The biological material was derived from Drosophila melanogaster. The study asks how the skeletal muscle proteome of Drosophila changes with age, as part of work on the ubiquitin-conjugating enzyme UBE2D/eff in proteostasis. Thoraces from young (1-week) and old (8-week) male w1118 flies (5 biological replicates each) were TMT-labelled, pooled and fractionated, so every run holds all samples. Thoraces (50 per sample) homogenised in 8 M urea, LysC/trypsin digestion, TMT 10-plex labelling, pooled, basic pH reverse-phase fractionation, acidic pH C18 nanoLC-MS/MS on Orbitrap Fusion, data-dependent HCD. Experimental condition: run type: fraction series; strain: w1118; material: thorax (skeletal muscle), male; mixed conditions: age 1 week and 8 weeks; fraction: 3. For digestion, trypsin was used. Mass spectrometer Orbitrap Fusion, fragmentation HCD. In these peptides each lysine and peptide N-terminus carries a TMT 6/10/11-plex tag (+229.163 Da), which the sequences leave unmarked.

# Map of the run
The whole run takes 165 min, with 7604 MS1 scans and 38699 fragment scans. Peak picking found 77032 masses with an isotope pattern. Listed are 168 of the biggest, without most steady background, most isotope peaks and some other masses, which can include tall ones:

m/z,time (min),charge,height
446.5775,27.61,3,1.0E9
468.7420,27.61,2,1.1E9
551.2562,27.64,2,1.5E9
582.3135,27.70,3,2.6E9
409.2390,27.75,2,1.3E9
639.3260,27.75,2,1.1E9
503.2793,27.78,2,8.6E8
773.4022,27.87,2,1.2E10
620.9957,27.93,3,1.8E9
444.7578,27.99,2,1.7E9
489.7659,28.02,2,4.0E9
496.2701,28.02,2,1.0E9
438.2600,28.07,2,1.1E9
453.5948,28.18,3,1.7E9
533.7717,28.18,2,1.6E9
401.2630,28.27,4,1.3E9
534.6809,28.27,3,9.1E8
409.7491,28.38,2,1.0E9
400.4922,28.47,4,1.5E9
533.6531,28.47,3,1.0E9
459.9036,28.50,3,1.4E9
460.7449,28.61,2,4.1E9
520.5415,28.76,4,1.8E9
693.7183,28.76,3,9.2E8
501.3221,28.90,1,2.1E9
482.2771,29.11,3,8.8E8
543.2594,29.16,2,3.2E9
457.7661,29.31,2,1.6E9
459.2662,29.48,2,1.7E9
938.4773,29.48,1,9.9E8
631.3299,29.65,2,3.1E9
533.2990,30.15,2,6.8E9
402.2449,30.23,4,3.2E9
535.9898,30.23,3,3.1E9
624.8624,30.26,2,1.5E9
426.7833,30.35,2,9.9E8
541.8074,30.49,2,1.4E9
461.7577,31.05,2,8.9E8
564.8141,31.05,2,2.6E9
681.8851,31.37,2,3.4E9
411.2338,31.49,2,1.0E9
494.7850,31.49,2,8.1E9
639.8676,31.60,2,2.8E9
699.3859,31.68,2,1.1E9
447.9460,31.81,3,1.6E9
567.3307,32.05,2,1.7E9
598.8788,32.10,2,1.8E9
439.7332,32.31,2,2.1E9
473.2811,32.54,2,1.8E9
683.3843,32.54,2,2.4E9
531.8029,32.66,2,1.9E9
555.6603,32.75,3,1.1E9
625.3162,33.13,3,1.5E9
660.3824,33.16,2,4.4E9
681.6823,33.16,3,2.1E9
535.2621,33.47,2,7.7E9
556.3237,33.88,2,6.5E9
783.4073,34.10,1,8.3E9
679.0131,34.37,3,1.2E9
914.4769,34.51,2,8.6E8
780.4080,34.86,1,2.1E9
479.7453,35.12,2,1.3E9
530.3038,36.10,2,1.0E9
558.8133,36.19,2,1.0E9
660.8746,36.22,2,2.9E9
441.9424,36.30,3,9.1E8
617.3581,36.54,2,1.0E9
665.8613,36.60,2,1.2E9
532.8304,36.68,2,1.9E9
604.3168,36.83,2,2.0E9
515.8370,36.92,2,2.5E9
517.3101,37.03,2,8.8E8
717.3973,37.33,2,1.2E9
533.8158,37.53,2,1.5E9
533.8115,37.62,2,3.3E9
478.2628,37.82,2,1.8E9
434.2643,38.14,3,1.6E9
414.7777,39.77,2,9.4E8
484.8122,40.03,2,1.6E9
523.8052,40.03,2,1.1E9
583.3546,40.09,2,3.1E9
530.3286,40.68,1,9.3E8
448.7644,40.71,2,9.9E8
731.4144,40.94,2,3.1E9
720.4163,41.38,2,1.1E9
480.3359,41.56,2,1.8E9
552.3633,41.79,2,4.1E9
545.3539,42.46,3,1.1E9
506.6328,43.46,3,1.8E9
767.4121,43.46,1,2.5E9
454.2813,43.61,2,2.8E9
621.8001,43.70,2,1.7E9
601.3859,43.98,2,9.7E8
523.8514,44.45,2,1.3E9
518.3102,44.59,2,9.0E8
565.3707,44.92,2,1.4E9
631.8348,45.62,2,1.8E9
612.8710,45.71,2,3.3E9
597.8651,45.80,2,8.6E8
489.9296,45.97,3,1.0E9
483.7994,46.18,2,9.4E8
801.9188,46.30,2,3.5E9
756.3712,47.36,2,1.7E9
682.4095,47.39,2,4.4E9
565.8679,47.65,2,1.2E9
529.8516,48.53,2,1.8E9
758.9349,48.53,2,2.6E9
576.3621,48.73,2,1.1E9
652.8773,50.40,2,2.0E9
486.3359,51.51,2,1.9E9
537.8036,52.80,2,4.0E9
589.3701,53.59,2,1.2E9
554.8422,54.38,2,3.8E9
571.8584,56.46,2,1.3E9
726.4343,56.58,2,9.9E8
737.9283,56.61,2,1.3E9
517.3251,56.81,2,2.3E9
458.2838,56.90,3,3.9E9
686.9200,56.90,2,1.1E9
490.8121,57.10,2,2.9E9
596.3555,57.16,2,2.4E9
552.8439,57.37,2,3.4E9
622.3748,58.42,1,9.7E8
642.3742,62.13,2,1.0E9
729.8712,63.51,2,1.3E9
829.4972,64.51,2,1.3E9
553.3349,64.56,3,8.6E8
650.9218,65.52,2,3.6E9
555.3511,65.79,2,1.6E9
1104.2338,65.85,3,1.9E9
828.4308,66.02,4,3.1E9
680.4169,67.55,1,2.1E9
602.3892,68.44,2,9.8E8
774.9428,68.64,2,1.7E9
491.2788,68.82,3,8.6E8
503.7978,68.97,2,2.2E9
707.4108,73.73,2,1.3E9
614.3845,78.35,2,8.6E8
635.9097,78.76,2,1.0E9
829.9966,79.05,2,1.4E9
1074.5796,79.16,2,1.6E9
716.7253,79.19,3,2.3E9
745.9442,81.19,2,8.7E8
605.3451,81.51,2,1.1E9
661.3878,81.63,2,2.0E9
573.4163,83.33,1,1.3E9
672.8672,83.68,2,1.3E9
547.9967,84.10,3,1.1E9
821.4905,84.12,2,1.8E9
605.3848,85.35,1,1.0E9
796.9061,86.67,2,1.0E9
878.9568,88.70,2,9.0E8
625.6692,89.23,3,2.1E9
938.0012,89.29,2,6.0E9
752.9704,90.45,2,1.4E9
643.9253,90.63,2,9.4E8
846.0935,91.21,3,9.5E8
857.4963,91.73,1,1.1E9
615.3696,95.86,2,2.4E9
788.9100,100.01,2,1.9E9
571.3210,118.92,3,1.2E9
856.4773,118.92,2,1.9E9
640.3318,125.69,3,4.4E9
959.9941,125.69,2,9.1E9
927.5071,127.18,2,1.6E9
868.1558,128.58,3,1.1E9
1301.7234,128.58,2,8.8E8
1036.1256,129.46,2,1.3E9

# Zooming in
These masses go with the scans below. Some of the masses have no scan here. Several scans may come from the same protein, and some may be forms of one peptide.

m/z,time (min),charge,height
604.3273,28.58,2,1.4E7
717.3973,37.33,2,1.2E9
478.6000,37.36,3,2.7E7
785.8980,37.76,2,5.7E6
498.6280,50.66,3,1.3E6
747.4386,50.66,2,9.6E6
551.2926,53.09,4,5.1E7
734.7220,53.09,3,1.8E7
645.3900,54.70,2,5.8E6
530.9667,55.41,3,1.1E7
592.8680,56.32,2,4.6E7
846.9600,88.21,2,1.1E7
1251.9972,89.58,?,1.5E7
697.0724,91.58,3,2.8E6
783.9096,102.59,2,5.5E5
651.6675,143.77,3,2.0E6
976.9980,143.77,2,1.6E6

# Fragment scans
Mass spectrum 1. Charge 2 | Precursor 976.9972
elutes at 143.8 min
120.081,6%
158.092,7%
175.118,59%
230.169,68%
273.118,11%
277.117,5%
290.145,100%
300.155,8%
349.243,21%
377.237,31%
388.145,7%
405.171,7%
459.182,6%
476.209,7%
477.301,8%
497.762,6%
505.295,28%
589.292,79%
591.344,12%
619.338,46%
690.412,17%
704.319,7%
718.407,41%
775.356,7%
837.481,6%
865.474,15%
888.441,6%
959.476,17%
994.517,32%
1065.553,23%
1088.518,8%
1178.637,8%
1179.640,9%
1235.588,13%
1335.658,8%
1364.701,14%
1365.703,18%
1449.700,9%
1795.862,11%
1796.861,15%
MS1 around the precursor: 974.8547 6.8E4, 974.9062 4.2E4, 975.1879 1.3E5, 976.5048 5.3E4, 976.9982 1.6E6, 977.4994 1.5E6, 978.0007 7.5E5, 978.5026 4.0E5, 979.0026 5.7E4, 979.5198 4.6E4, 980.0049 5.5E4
Possible peptides:
  FQNVFEALADIADDR: confident
From: Nuclear pore complex protein Nup133 (Nup133, Q9VCW3)
Fragment matches: 175.12 is y1, 290.15 is y2, 405.17 is y3, 476.21 is y4, 589.29 is y5, 704.32 is y6, 775.36 is y7, 888.44 is y8, 959.48 is y9, 1088.52 is y10, 1235.59 is y11, 377.24 is b1, 505.30 is b2, 619.34 is b3, 718.41 is b4, 865.47 is b5, 994.52 is b6, 1065.55 is b7, 1178.64 is b8, 1364.70 is b10, 158.09 is y1-NH3, 273.12 is y2-NH3, 388.15 is y3-NH3, 459.18 is y4-NH3, 349.24 is a1, 477.30 is a2, 591.34 is a3, 690.41 is a4, 837.48 is a5, 277.12 is internal-FE, 300.16 is internal-LAD, 120.08 is imm. F, 230.17 is whole tag, 1179.64 is b8 M+1, 1365.70 is b10 M+1

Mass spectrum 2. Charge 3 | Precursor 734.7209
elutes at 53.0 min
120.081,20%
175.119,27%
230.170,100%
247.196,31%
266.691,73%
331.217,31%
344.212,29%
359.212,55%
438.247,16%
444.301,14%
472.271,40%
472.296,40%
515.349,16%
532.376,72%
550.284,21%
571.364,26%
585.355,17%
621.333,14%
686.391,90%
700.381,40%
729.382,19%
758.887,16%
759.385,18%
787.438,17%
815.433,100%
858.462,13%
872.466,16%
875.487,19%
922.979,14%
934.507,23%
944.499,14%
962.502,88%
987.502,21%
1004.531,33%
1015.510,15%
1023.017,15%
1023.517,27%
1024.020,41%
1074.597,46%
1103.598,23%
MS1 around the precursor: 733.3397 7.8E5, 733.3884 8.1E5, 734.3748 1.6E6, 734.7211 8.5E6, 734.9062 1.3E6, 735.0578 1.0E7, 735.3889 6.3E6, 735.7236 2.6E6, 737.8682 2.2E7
Possible peptides:
  ELVDEFHVENGGDKR: confident
From: Maltase A1 (Mal-A1, P07190)
Fragment matches: 175.12 is y1, 532.38 is y2, 266.69 is y2^2, 875.49 is y6, 438.25 is y6^2, 1004.53 is y7, 1103.60 is y8, 758.89 is y11^2, 359.21 is b1, 472.30 is b2, 571.36 is b3, 686.39 is b4, 815.43 is b5, 962.50 is b6, 550.28 is b7^2, 515.35 is y2-NH3, 858.46 is y6-NH3, 987.50 is y7-NH3, 944.50 is b6-H2O, 331.22 is a1, 444.30 is a2, 787.44 is a5, 934.51 is a6, 120.08 is imm. F, 230.17 is whole tag, 759.39 is y11^2 M+1

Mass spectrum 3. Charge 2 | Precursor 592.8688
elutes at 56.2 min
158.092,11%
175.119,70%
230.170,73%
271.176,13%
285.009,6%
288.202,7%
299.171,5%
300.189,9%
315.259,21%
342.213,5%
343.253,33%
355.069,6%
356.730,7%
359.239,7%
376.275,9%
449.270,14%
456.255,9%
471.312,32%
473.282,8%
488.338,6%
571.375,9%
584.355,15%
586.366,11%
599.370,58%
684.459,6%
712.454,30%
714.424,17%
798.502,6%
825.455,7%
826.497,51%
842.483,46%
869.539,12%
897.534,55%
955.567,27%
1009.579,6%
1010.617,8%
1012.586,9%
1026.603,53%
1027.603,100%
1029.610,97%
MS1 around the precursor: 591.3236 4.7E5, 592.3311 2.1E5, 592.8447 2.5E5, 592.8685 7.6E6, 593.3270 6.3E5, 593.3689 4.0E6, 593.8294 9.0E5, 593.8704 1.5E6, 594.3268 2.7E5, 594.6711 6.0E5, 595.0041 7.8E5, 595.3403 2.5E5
Possible peptides:
  LQQLNAIR: confident
From: Myosin heavy chain, non-muscle (zip, Q99323)
Fragment matches: 175.12 is y1, 288.20 is y2, 359.24 is y3, 473.28 is y4, 586.37 is y5, 714.42 is y6, 842.48 is y7, 343.25 is b1, 471.31 is b2, 599.37 is b3, 712.45 is b4, 826.50 is b5, 897.53 is b6, 1010.62 is b7, 158.09 is y1-NH3, 271.18 is y2-NH3, 342.21 is y3-NH3, 456.26 is y4-NH3, 825.46 is y7-NH3, 315.26 is a1, 571.38 is a3, 684.46 is a4, 798.50 is a5, 869.54 is a6, 584.36 is prec-NH3^2, 299.17 is internal-LNA, 230.17 is whole tag

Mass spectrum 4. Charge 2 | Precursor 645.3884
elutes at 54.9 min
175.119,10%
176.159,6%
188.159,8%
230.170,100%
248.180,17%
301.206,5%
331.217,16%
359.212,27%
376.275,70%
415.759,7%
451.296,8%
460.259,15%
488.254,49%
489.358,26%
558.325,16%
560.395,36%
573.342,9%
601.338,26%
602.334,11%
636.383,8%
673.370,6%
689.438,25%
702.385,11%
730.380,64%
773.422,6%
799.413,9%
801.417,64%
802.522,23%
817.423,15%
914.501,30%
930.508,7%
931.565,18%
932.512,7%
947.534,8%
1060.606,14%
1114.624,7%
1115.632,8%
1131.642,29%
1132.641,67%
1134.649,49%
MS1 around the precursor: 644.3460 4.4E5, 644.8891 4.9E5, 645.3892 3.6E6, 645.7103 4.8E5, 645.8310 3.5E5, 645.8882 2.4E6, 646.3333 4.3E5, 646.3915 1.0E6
Possible peptides:
  EELEAIK: possible
  EELEALK: possible
From: Myosin heavy chain, non-muscle (zip, Q99323)
Fragment matches, assuming the first: 376.28 is y1, 489.36 is y2, 560.40 is y3, 689.44 is y4, 802.52 is y5, 931.57 is y6, 359.21 is b1, 488.25 is b2, 601.34 is b3, 730.38 is b4, 801.42 is b5, 914.50 is b6, 331.22 is a1, 460.26 is a2, 573.34 is a3, 702.39 is a4, 773.42 is a5, 636.38 is prec-H2O^2, 230.17 is whole tag

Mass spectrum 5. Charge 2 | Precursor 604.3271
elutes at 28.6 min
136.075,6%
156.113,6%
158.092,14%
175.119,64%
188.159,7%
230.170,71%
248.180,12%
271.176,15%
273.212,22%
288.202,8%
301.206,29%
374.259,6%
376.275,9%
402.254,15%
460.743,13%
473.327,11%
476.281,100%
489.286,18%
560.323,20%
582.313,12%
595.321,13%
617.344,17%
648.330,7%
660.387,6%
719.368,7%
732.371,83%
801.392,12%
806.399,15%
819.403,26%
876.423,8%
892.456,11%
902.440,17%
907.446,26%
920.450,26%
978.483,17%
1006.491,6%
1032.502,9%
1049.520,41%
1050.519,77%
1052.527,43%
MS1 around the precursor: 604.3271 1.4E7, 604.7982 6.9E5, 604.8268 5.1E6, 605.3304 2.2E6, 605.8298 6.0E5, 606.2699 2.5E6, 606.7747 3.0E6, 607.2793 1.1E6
Possible peptides:
  ATSAGDSTLR: confident
From: receptor protein serine/threonine kinase (sax-RB, D5SHT1)
Fragment matches: 175.12 is y1, 288.20 is y2, 476.28 is y4, 648.33 is y6, 719.37 is y7, 806.40 is y8, 907.45 is y9, 301.21 is b1, 402.25 is b2, 489.29 is b3, 560.32 is b4, 617.34 is b5, 732.37 is b6, 819.40 is b7, 920.45 is b8, 158.09 is y1-NH3, 271.18 is y2-NH3, 801.39 is b7-H2O, 902.44 is b8-H2O, 273.21 is a1, 374.26 is a2, 892.46 is a8, 595.32 is prec-H2O^2, 230.17 is whole tag

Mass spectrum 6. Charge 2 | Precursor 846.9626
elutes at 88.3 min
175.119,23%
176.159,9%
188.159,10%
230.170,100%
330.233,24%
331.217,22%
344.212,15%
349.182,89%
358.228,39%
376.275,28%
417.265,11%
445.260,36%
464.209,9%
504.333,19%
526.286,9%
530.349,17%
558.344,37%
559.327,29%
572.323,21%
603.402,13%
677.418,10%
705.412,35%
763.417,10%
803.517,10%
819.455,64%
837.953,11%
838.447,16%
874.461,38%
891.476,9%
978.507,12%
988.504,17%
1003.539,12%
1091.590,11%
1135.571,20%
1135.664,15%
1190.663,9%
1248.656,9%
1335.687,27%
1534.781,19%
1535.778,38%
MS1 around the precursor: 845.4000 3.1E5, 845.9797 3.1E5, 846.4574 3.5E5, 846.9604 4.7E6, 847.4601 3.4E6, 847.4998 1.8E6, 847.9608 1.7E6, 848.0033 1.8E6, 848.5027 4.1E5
Possible peptides:
  QSLFNPSLLDSSR: probable
From: RAW (raw, Q9NJ08)
Fragment matches: 175.12 is y1, 349.18 is y3, 464.21 is y4, 874.46 is y8, 988.50 is y9, 1135.57 is y10, 1248.66 is y11, 1335.69 is y12, 358.23 is b1, 445.26 is b2, 558.34 is b3, 705.41 is b4, 819.46 is b5, 1003.54 is b7, 330.23 is a1, 417.27 is a2, 530.35 is a3, 677.42 is a4, 837.95 is prec-H2O^2, 838.45 is prec-NH3^2, 526.29 is internal-PSLLD, 230.17 is whole tag
Probable co-eluting peptide: TIDGFQSLVQK, 2+, precursor 847.50. Ions: 376.28 is y1, 504.33 is y2, 559.33 is b3, 603.40 is y3, 763.42 is b5, 803.52 is y5, 891.48 is b6, 978.51 is b7, 1091.59 is b8, 1135.66 is y8, 1190.66 is b9

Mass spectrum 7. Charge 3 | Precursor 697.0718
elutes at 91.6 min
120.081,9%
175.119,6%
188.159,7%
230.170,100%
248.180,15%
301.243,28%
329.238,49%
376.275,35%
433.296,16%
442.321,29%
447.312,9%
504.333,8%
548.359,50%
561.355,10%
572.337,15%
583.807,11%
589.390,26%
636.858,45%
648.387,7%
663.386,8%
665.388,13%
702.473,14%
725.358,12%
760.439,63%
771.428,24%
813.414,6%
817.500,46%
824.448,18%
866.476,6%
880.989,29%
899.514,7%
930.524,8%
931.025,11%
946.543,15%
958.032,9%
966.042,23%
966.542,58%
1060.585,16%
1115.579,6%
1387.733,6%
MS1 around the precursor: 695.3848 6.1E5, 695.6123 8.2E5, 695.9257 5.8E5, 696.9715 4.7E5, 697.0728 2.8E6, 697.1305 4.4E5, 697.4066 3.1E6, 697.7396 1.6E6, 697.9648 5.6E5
Possible peptides:
  VIFLDENLRPDTAK: confident
From: TEP1-F (Tep4, M9PDR0)
Fragment matches: 376.28 is y1, 447.31 is y2, 548.36 is y3, 663.39 is y4, 760.44 is y5, 572.34 is y8^2, 636.86 is y9^2, 1387.73 is y10, 824.45 is y12^2, 880.99 is y13^2, 329.24 is b1, 442.32 is b2, 589.39 is b3, 702.47 is b4, 817.50 is b5, 946.54 is b6, 1060.59 is b7, 665.39 is b9^2, 771.43 is b11^2, 899.51 is y6-NH3, 301.24 is a1, 120.08 is imm. F, 230.17 is whole tag

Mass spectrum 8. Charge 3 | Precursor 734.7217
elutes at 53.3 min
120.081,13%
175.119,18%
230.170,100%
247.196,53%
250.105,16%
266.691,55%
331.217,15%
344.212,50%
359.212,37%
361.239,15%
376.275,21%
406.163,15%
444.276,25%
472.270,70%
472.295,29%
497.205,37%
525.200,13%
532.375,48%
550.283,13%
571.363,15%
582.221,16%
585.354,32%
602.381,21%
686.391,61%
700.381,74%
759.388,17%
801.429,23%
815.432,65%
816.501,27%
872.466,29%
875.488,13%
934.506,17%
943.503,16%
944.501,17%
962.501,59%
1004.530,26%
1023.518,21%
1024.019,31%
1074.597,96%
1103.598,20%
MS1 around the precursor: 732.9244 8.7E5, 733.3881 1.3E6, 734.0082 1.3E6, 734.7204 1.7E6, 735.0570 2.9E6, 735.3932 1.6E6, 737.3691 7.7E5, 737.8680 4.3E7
The same precursor as scan 2 and at about the same time. Recurring here: scan 2's b6, b7^2, y1, y2, y2^2, y6, y7 and y8.
Possible peptides:
  ELVDEFHVENGGDKR: confident
From: Maltase A1 (Mal-A1, P07190)
Fragment matches: 175.12 is y1, 532.38 is y2, 266.69 is y2^2, 875.49 is y6, 1004.53 is y7, 1103.60 is y8, 359.21 is b1, 472.30 is b2, 571.36 is b3, 686.39 is b4, 815.43 is b5, 962.50 is b6, 550.28 is b7^2, 331.22 is a1, 934.51 is a6, 120.08 is imm. F, 230.17 is whole tag

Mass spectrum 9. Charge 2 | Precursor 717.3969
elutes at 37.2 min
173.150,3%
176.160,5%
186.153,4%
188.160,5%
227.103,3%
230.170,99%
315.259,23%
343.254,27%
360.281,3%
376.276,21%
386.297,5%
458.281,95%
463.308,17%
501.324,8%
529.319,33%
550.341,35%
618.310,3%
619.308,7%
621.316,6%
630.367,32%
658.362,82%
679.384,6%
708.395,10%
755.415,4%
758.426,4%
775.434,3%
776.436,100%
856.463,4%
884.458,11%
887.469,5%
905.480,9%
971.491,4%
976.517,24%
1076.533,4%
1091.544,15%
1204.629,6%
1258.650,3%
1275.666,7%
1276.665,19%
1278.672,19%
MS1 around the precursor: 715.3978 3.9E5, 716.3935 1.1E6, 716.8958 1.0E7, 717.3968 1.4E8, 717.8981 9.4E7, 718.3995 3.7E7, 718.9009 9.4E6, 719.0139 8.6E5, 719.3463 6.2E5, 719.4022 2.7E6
Possible peptides:
  LDAEPESSK: confident
From: D.melanogaster coding region cloned by GAL4 enhancer trap line (Chchd3, Q24269)
Fragment matches: 376.28 is y1, 463.31 is y2, 550.34 is y3, 679.38 is y4, 776.44 is y5, 905.48 is y6, 976.52 is y7, 1091.54 is y8, 343.25 is b1, 458.28 is b2, 529.32 is b3, 658.36 is b4, 755.42 is b5, 884.46 is b6, 971.49 is b7, 758.43 is y5-H2O, 887.47 is y6-H2O, 315.26 is a1, 501.32 is a3, 630.37 is a4, 856.46 is a6, 708.40 is prec-H2O^2, 227.10 is internal-EP, 230.17 is whole tag

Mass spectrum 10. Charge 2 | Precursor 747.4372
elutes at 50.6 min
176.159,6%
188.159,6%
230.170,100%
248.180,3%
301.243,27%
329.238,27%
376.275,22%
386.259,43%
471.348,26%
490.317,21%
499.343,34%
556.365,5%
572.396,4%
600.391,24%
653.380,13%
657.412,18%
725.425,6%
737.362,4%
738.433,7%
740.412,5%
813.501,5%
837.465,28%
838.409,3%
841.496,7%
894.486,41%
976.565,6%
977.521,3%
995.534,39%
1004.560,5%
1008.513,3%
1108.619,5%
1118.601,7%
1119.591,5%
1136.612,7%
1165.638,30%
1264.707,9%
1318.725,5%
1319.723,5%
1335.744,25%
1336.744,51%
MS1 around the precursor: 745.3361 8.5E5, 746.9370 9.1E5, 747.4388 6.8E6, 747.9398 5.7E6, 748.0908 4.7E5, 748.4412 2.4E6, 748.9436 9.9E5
Possible peptides:
  VGITGPSYNK: confident
From: TEP1-F (Tep4, M9PDR0)
Fragment matches: 376.28 is y1, 490.32 is y2, 653.38 is y3, 740.41 is y4, 837.47 is y5, 894.49 is y6, 995.53 is y7, 1108.62 is y8, 1165.64 is y9, 329.24 is b1, 386.26 is b2, 499.34 is b3, 600.39 is b4, 657.41 is b5, 841.50 is b7, 1004.56 is b8, 1118.60 is b9, 977.52 is y7-H2O, 301.24 is a1, 471.35 is a3, 572.40 is a4, 813.50 is a7, 976.57 is a8, 738.43 is prec-H2O^2, 230.17 is whole tag

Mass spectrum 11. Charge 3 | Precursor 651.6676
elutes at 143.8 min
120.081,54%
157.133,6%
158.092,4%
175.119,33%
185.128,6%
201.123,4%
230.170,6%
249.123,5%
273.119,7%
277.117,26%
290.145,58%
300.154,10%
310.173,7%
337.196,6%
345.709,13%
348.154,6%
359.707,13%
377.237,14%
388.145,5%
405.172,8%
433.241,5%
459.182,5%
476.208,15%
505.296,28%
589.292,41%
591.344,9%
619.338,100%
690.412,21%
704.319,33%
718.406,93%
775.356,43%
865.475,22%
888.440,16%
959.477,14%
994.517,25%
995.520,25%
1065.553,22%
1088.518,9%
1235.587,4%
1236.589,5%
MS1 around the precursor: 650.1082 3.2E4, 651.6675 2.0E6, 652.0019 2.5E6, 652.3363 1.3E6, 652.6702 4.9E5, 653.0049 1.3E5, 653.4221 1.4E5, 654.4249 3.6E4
The same neutral mass as scan 1, in a different charge state and at about the same time. The peaks in common include that scan's y4, y5, y6, y7, y8, y9, y10 and y11.
Possible peptides:
  FQNVFEALADIADDR: confident
From: Nuclear pore complex protein Nup133 (Nup133, Q9VCW3)
Fragment matches: 175.12 is y1, 290.15 is y2, 405.17 is y3, 476.21 is y4, 589.29 is y5, 704.32 is y6, 775.36 is y7, 888.44 is y8, 959.48 is y9, 1088.52 is y10, 1235.59 is y11, 377.24 is b1, 505.30 is b2, 619.34 is b3, 718.41 is b4, 865.48 is b5, 994.52 is b6, 1065.55 is b7, 158.09 is y1-NH3, 273.12 is y2-NH3, 388.15 is y3-NH3, 459.18 is y4-NH3, 591.34 is a3, 690.41 is a4, 157.13 is internal-AL-CO, 185.13 is internal-AL, 249.12 is internal-FE-CO, 277.12 is internal-FE, 300.15 is internal-LAD, 348.15 is internal-FEA, 120.08 is imm. F, 230.17 is whole tag, 995.52 is b6 M+1, 1236.59 is y11 M+1

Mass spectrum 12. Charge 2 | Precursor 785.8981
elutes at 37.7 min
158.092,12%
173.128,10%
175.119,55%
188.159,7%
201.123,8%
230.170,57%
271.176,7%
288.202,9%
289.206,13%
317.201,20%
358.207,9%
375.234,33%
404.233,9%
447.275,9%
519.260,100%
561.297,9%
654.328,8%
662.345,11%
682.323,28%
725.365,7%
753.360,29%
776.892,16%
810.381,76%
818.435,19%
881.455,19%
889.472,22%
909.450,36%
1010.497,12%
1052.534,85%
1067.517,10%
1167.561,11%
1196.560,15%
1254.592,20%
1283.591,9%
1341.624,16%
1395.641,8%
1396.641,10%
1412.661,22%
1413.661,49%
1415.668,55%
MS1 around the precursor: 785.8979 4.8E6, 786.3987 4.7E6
Possible peptides:
  SSDYAGVTGESLR: confident
From: GTPase-GDP dissociation stimulator vimar (vimar, A1Z6S7)
Fragment matches: 175.12 is y1, 288.20 is y2, 375.23 is y3, 561.30 is y5, 662.35 is y6, 818.44 is y8, 889.47 is y9, 1052.53 is y10, 1167.56 is y11, 1254.59 is y12, 317.20 is b1, 404.23 is b2, 519.26 is b3, 682.32 is b4, 753.36 is b5, 810.38 is b6, 909.45 is b7, 1010.50 is b8, 1067.52 is b9, 1196.56 is b10, 1283.59 is b11, 158.09 is y1-NH3, 271.18 is y2-NH3, 358.21 is y3-NH3, 289.21 is a1, 654.33 is a4, 725.37 is a5, 881.46 is a7, 776.89 is prec-H2O^2, 173.13 is internal-VT-CO, 201.12 is internal-VT, 230.17 is whole tag

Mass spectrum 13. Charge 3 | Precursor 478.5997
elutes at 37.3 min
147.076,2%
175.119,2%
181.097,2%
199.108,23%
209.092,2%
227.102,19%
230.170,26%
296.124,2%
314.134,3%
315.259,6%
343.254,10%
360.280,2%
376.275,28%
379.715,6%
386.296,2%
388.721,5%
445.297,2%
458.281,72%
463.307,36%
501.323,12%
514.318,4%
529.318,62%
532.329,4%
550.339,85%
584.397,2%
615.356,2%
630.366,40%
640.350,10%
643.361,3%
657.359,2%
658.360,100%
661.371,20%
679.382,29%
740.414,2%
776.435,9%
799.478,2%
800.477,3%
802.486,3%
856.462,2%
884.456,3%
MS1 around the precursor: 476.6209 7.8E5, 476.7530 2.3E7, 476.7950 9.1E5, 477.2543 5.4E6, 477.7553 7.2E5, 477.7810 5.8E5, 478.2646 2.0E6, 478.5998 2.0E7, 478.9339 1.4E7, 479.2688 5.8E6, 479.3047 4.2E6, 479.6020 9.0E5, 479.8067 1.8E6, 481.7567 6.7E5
The same neutral mass as scan 9, at another charge and at about the same time. The peaks in common include scan 9's b3, b4, b6, y1, y2, y3, y4 and y5.
Possible peptides:
  LDAEPESSK: confident
From: D.melanogaster coding region cloned by GAL4 enhancer trap line (Chchd3, Q24269)
Fragment matches: 376.28 is y1, 463.31 is y2, 550.34 is y3, 679.38 is y4, 776.44 is y5, 388.72 is y5^2, 343.25 is b1, 458.28 is b2, 529.32 is b3, 658.36 is b4, 884.46 is b6, 445.30 is y2-H2O, 532.33 is y3-H2O, 661.37 is y4-H2O, 379.72 is y5-H2O^2, 640.35 is b4-H2O, 315.26 is a1, 501.32 is a3, 630.37 is a4, 856.46 is a6, 199.11 is internal-EP-CO, 209.09 is internal-EP-H2O, 227.10 is internal-EP, 296.12 is internal-PES-H2O, 314.13 is internal-PES, 230.17 is whole tag

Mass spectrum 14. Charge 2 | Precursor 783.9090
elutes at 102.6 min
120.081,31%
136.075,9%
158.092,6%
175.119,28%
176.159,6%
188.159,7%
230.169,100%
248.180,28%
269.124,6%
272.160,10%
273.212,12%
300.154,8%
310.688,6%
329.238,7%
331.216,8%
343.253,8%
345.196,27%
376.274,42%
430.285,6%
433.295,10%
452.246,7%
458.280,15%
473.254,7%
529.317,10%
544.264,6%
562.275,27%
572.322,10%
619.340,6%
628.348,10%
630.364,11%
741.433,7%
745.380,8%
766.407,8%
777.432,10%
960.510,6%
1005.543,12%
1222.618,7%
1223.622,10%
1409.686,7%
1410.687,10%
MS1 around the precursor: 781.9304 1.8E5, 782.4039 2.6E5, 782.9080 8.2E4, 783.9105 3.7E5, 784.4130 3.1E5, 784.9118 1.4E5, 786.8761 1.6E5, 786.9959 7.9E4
Possible peptides:
  DLATFIDQMQR: probable
From: Prominin, isoform D (prom, B7YZQ3)
Fragment matches: 175.12 is y1, 562.28 is y4, 1222.62 is y10, 345.20 is b1, 458.28 is b2, 529.32 is b3, 630.36 is b4, 777.43 is b5, 1005.54 is b7, 158.09 is y1-NH3, 544.26 is y4-H2O, 430.29 is a2, 120.08 is imm. F, 230.17 is whole tag, 1223.62 is y10 M+1

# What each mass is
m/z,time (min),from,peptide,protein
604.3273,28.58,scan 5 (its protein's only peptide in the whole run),ATSAGDSTLR,sax-RB (rests on one peptide)
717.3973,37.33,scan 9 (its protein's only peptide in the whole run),LDAEPESSK,Chchd3 (rests on one peptide)
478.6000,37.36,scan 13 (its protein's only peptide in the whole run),LDAEPESSK,Chchd3 (rests on one peptide)
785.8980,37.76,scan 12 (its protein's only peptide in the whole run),SSDYAGVTGESLR,vimar (rests on one peptide)
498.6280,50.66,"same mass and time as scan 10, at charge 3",VGITGPSYNK,Tep4
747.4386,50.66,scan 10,VGITGPSYNK,Tep4
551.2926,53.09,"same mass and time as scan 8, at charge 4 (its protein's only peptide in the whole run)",ELVDEFHVENGGDKR,Mal-A1 (rests on one peptide)
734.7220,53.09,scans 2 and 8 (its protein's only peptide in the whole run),ELVDEFHVENGGDKR,Mal-A1 (rests on one peptide)
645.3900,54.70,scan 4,EELEAIK (I or L uncertain),zip
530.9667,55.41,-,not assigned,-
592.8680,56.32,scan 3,LQQLNAIR,zip
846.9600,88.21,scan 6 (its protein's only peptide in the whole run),QSLFNPSLLDSSR,raw (rests on one peptide)
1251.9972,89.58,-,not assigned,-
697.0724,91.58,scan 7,VIFLDENLRPDTAK,Tep4
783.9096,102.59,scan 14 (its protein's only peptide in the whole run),DLATFIDQMQR,prom (rests on one peptide)
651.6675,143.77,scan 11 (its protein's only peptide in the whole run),FQNVFEALADIADDR,Nup133 (rests on one peptide)
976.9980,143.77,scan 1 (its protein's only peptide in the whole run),FQNVFEALADIADDR,Nup133 (rests on one peptide)

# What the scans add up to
- Scans 3 and 4: 2 peptides of Myosin heavy chain, non-muscle (zip, Q99323). These scans cover residues 894-901 and 1230-1236 of its 2057 residues.
- Scans 7 and 10: 2 peptides of TEP1-F (Tep4, M9PDR0). These scans cover residues 61-70 and 143-156 of its 1498 residues.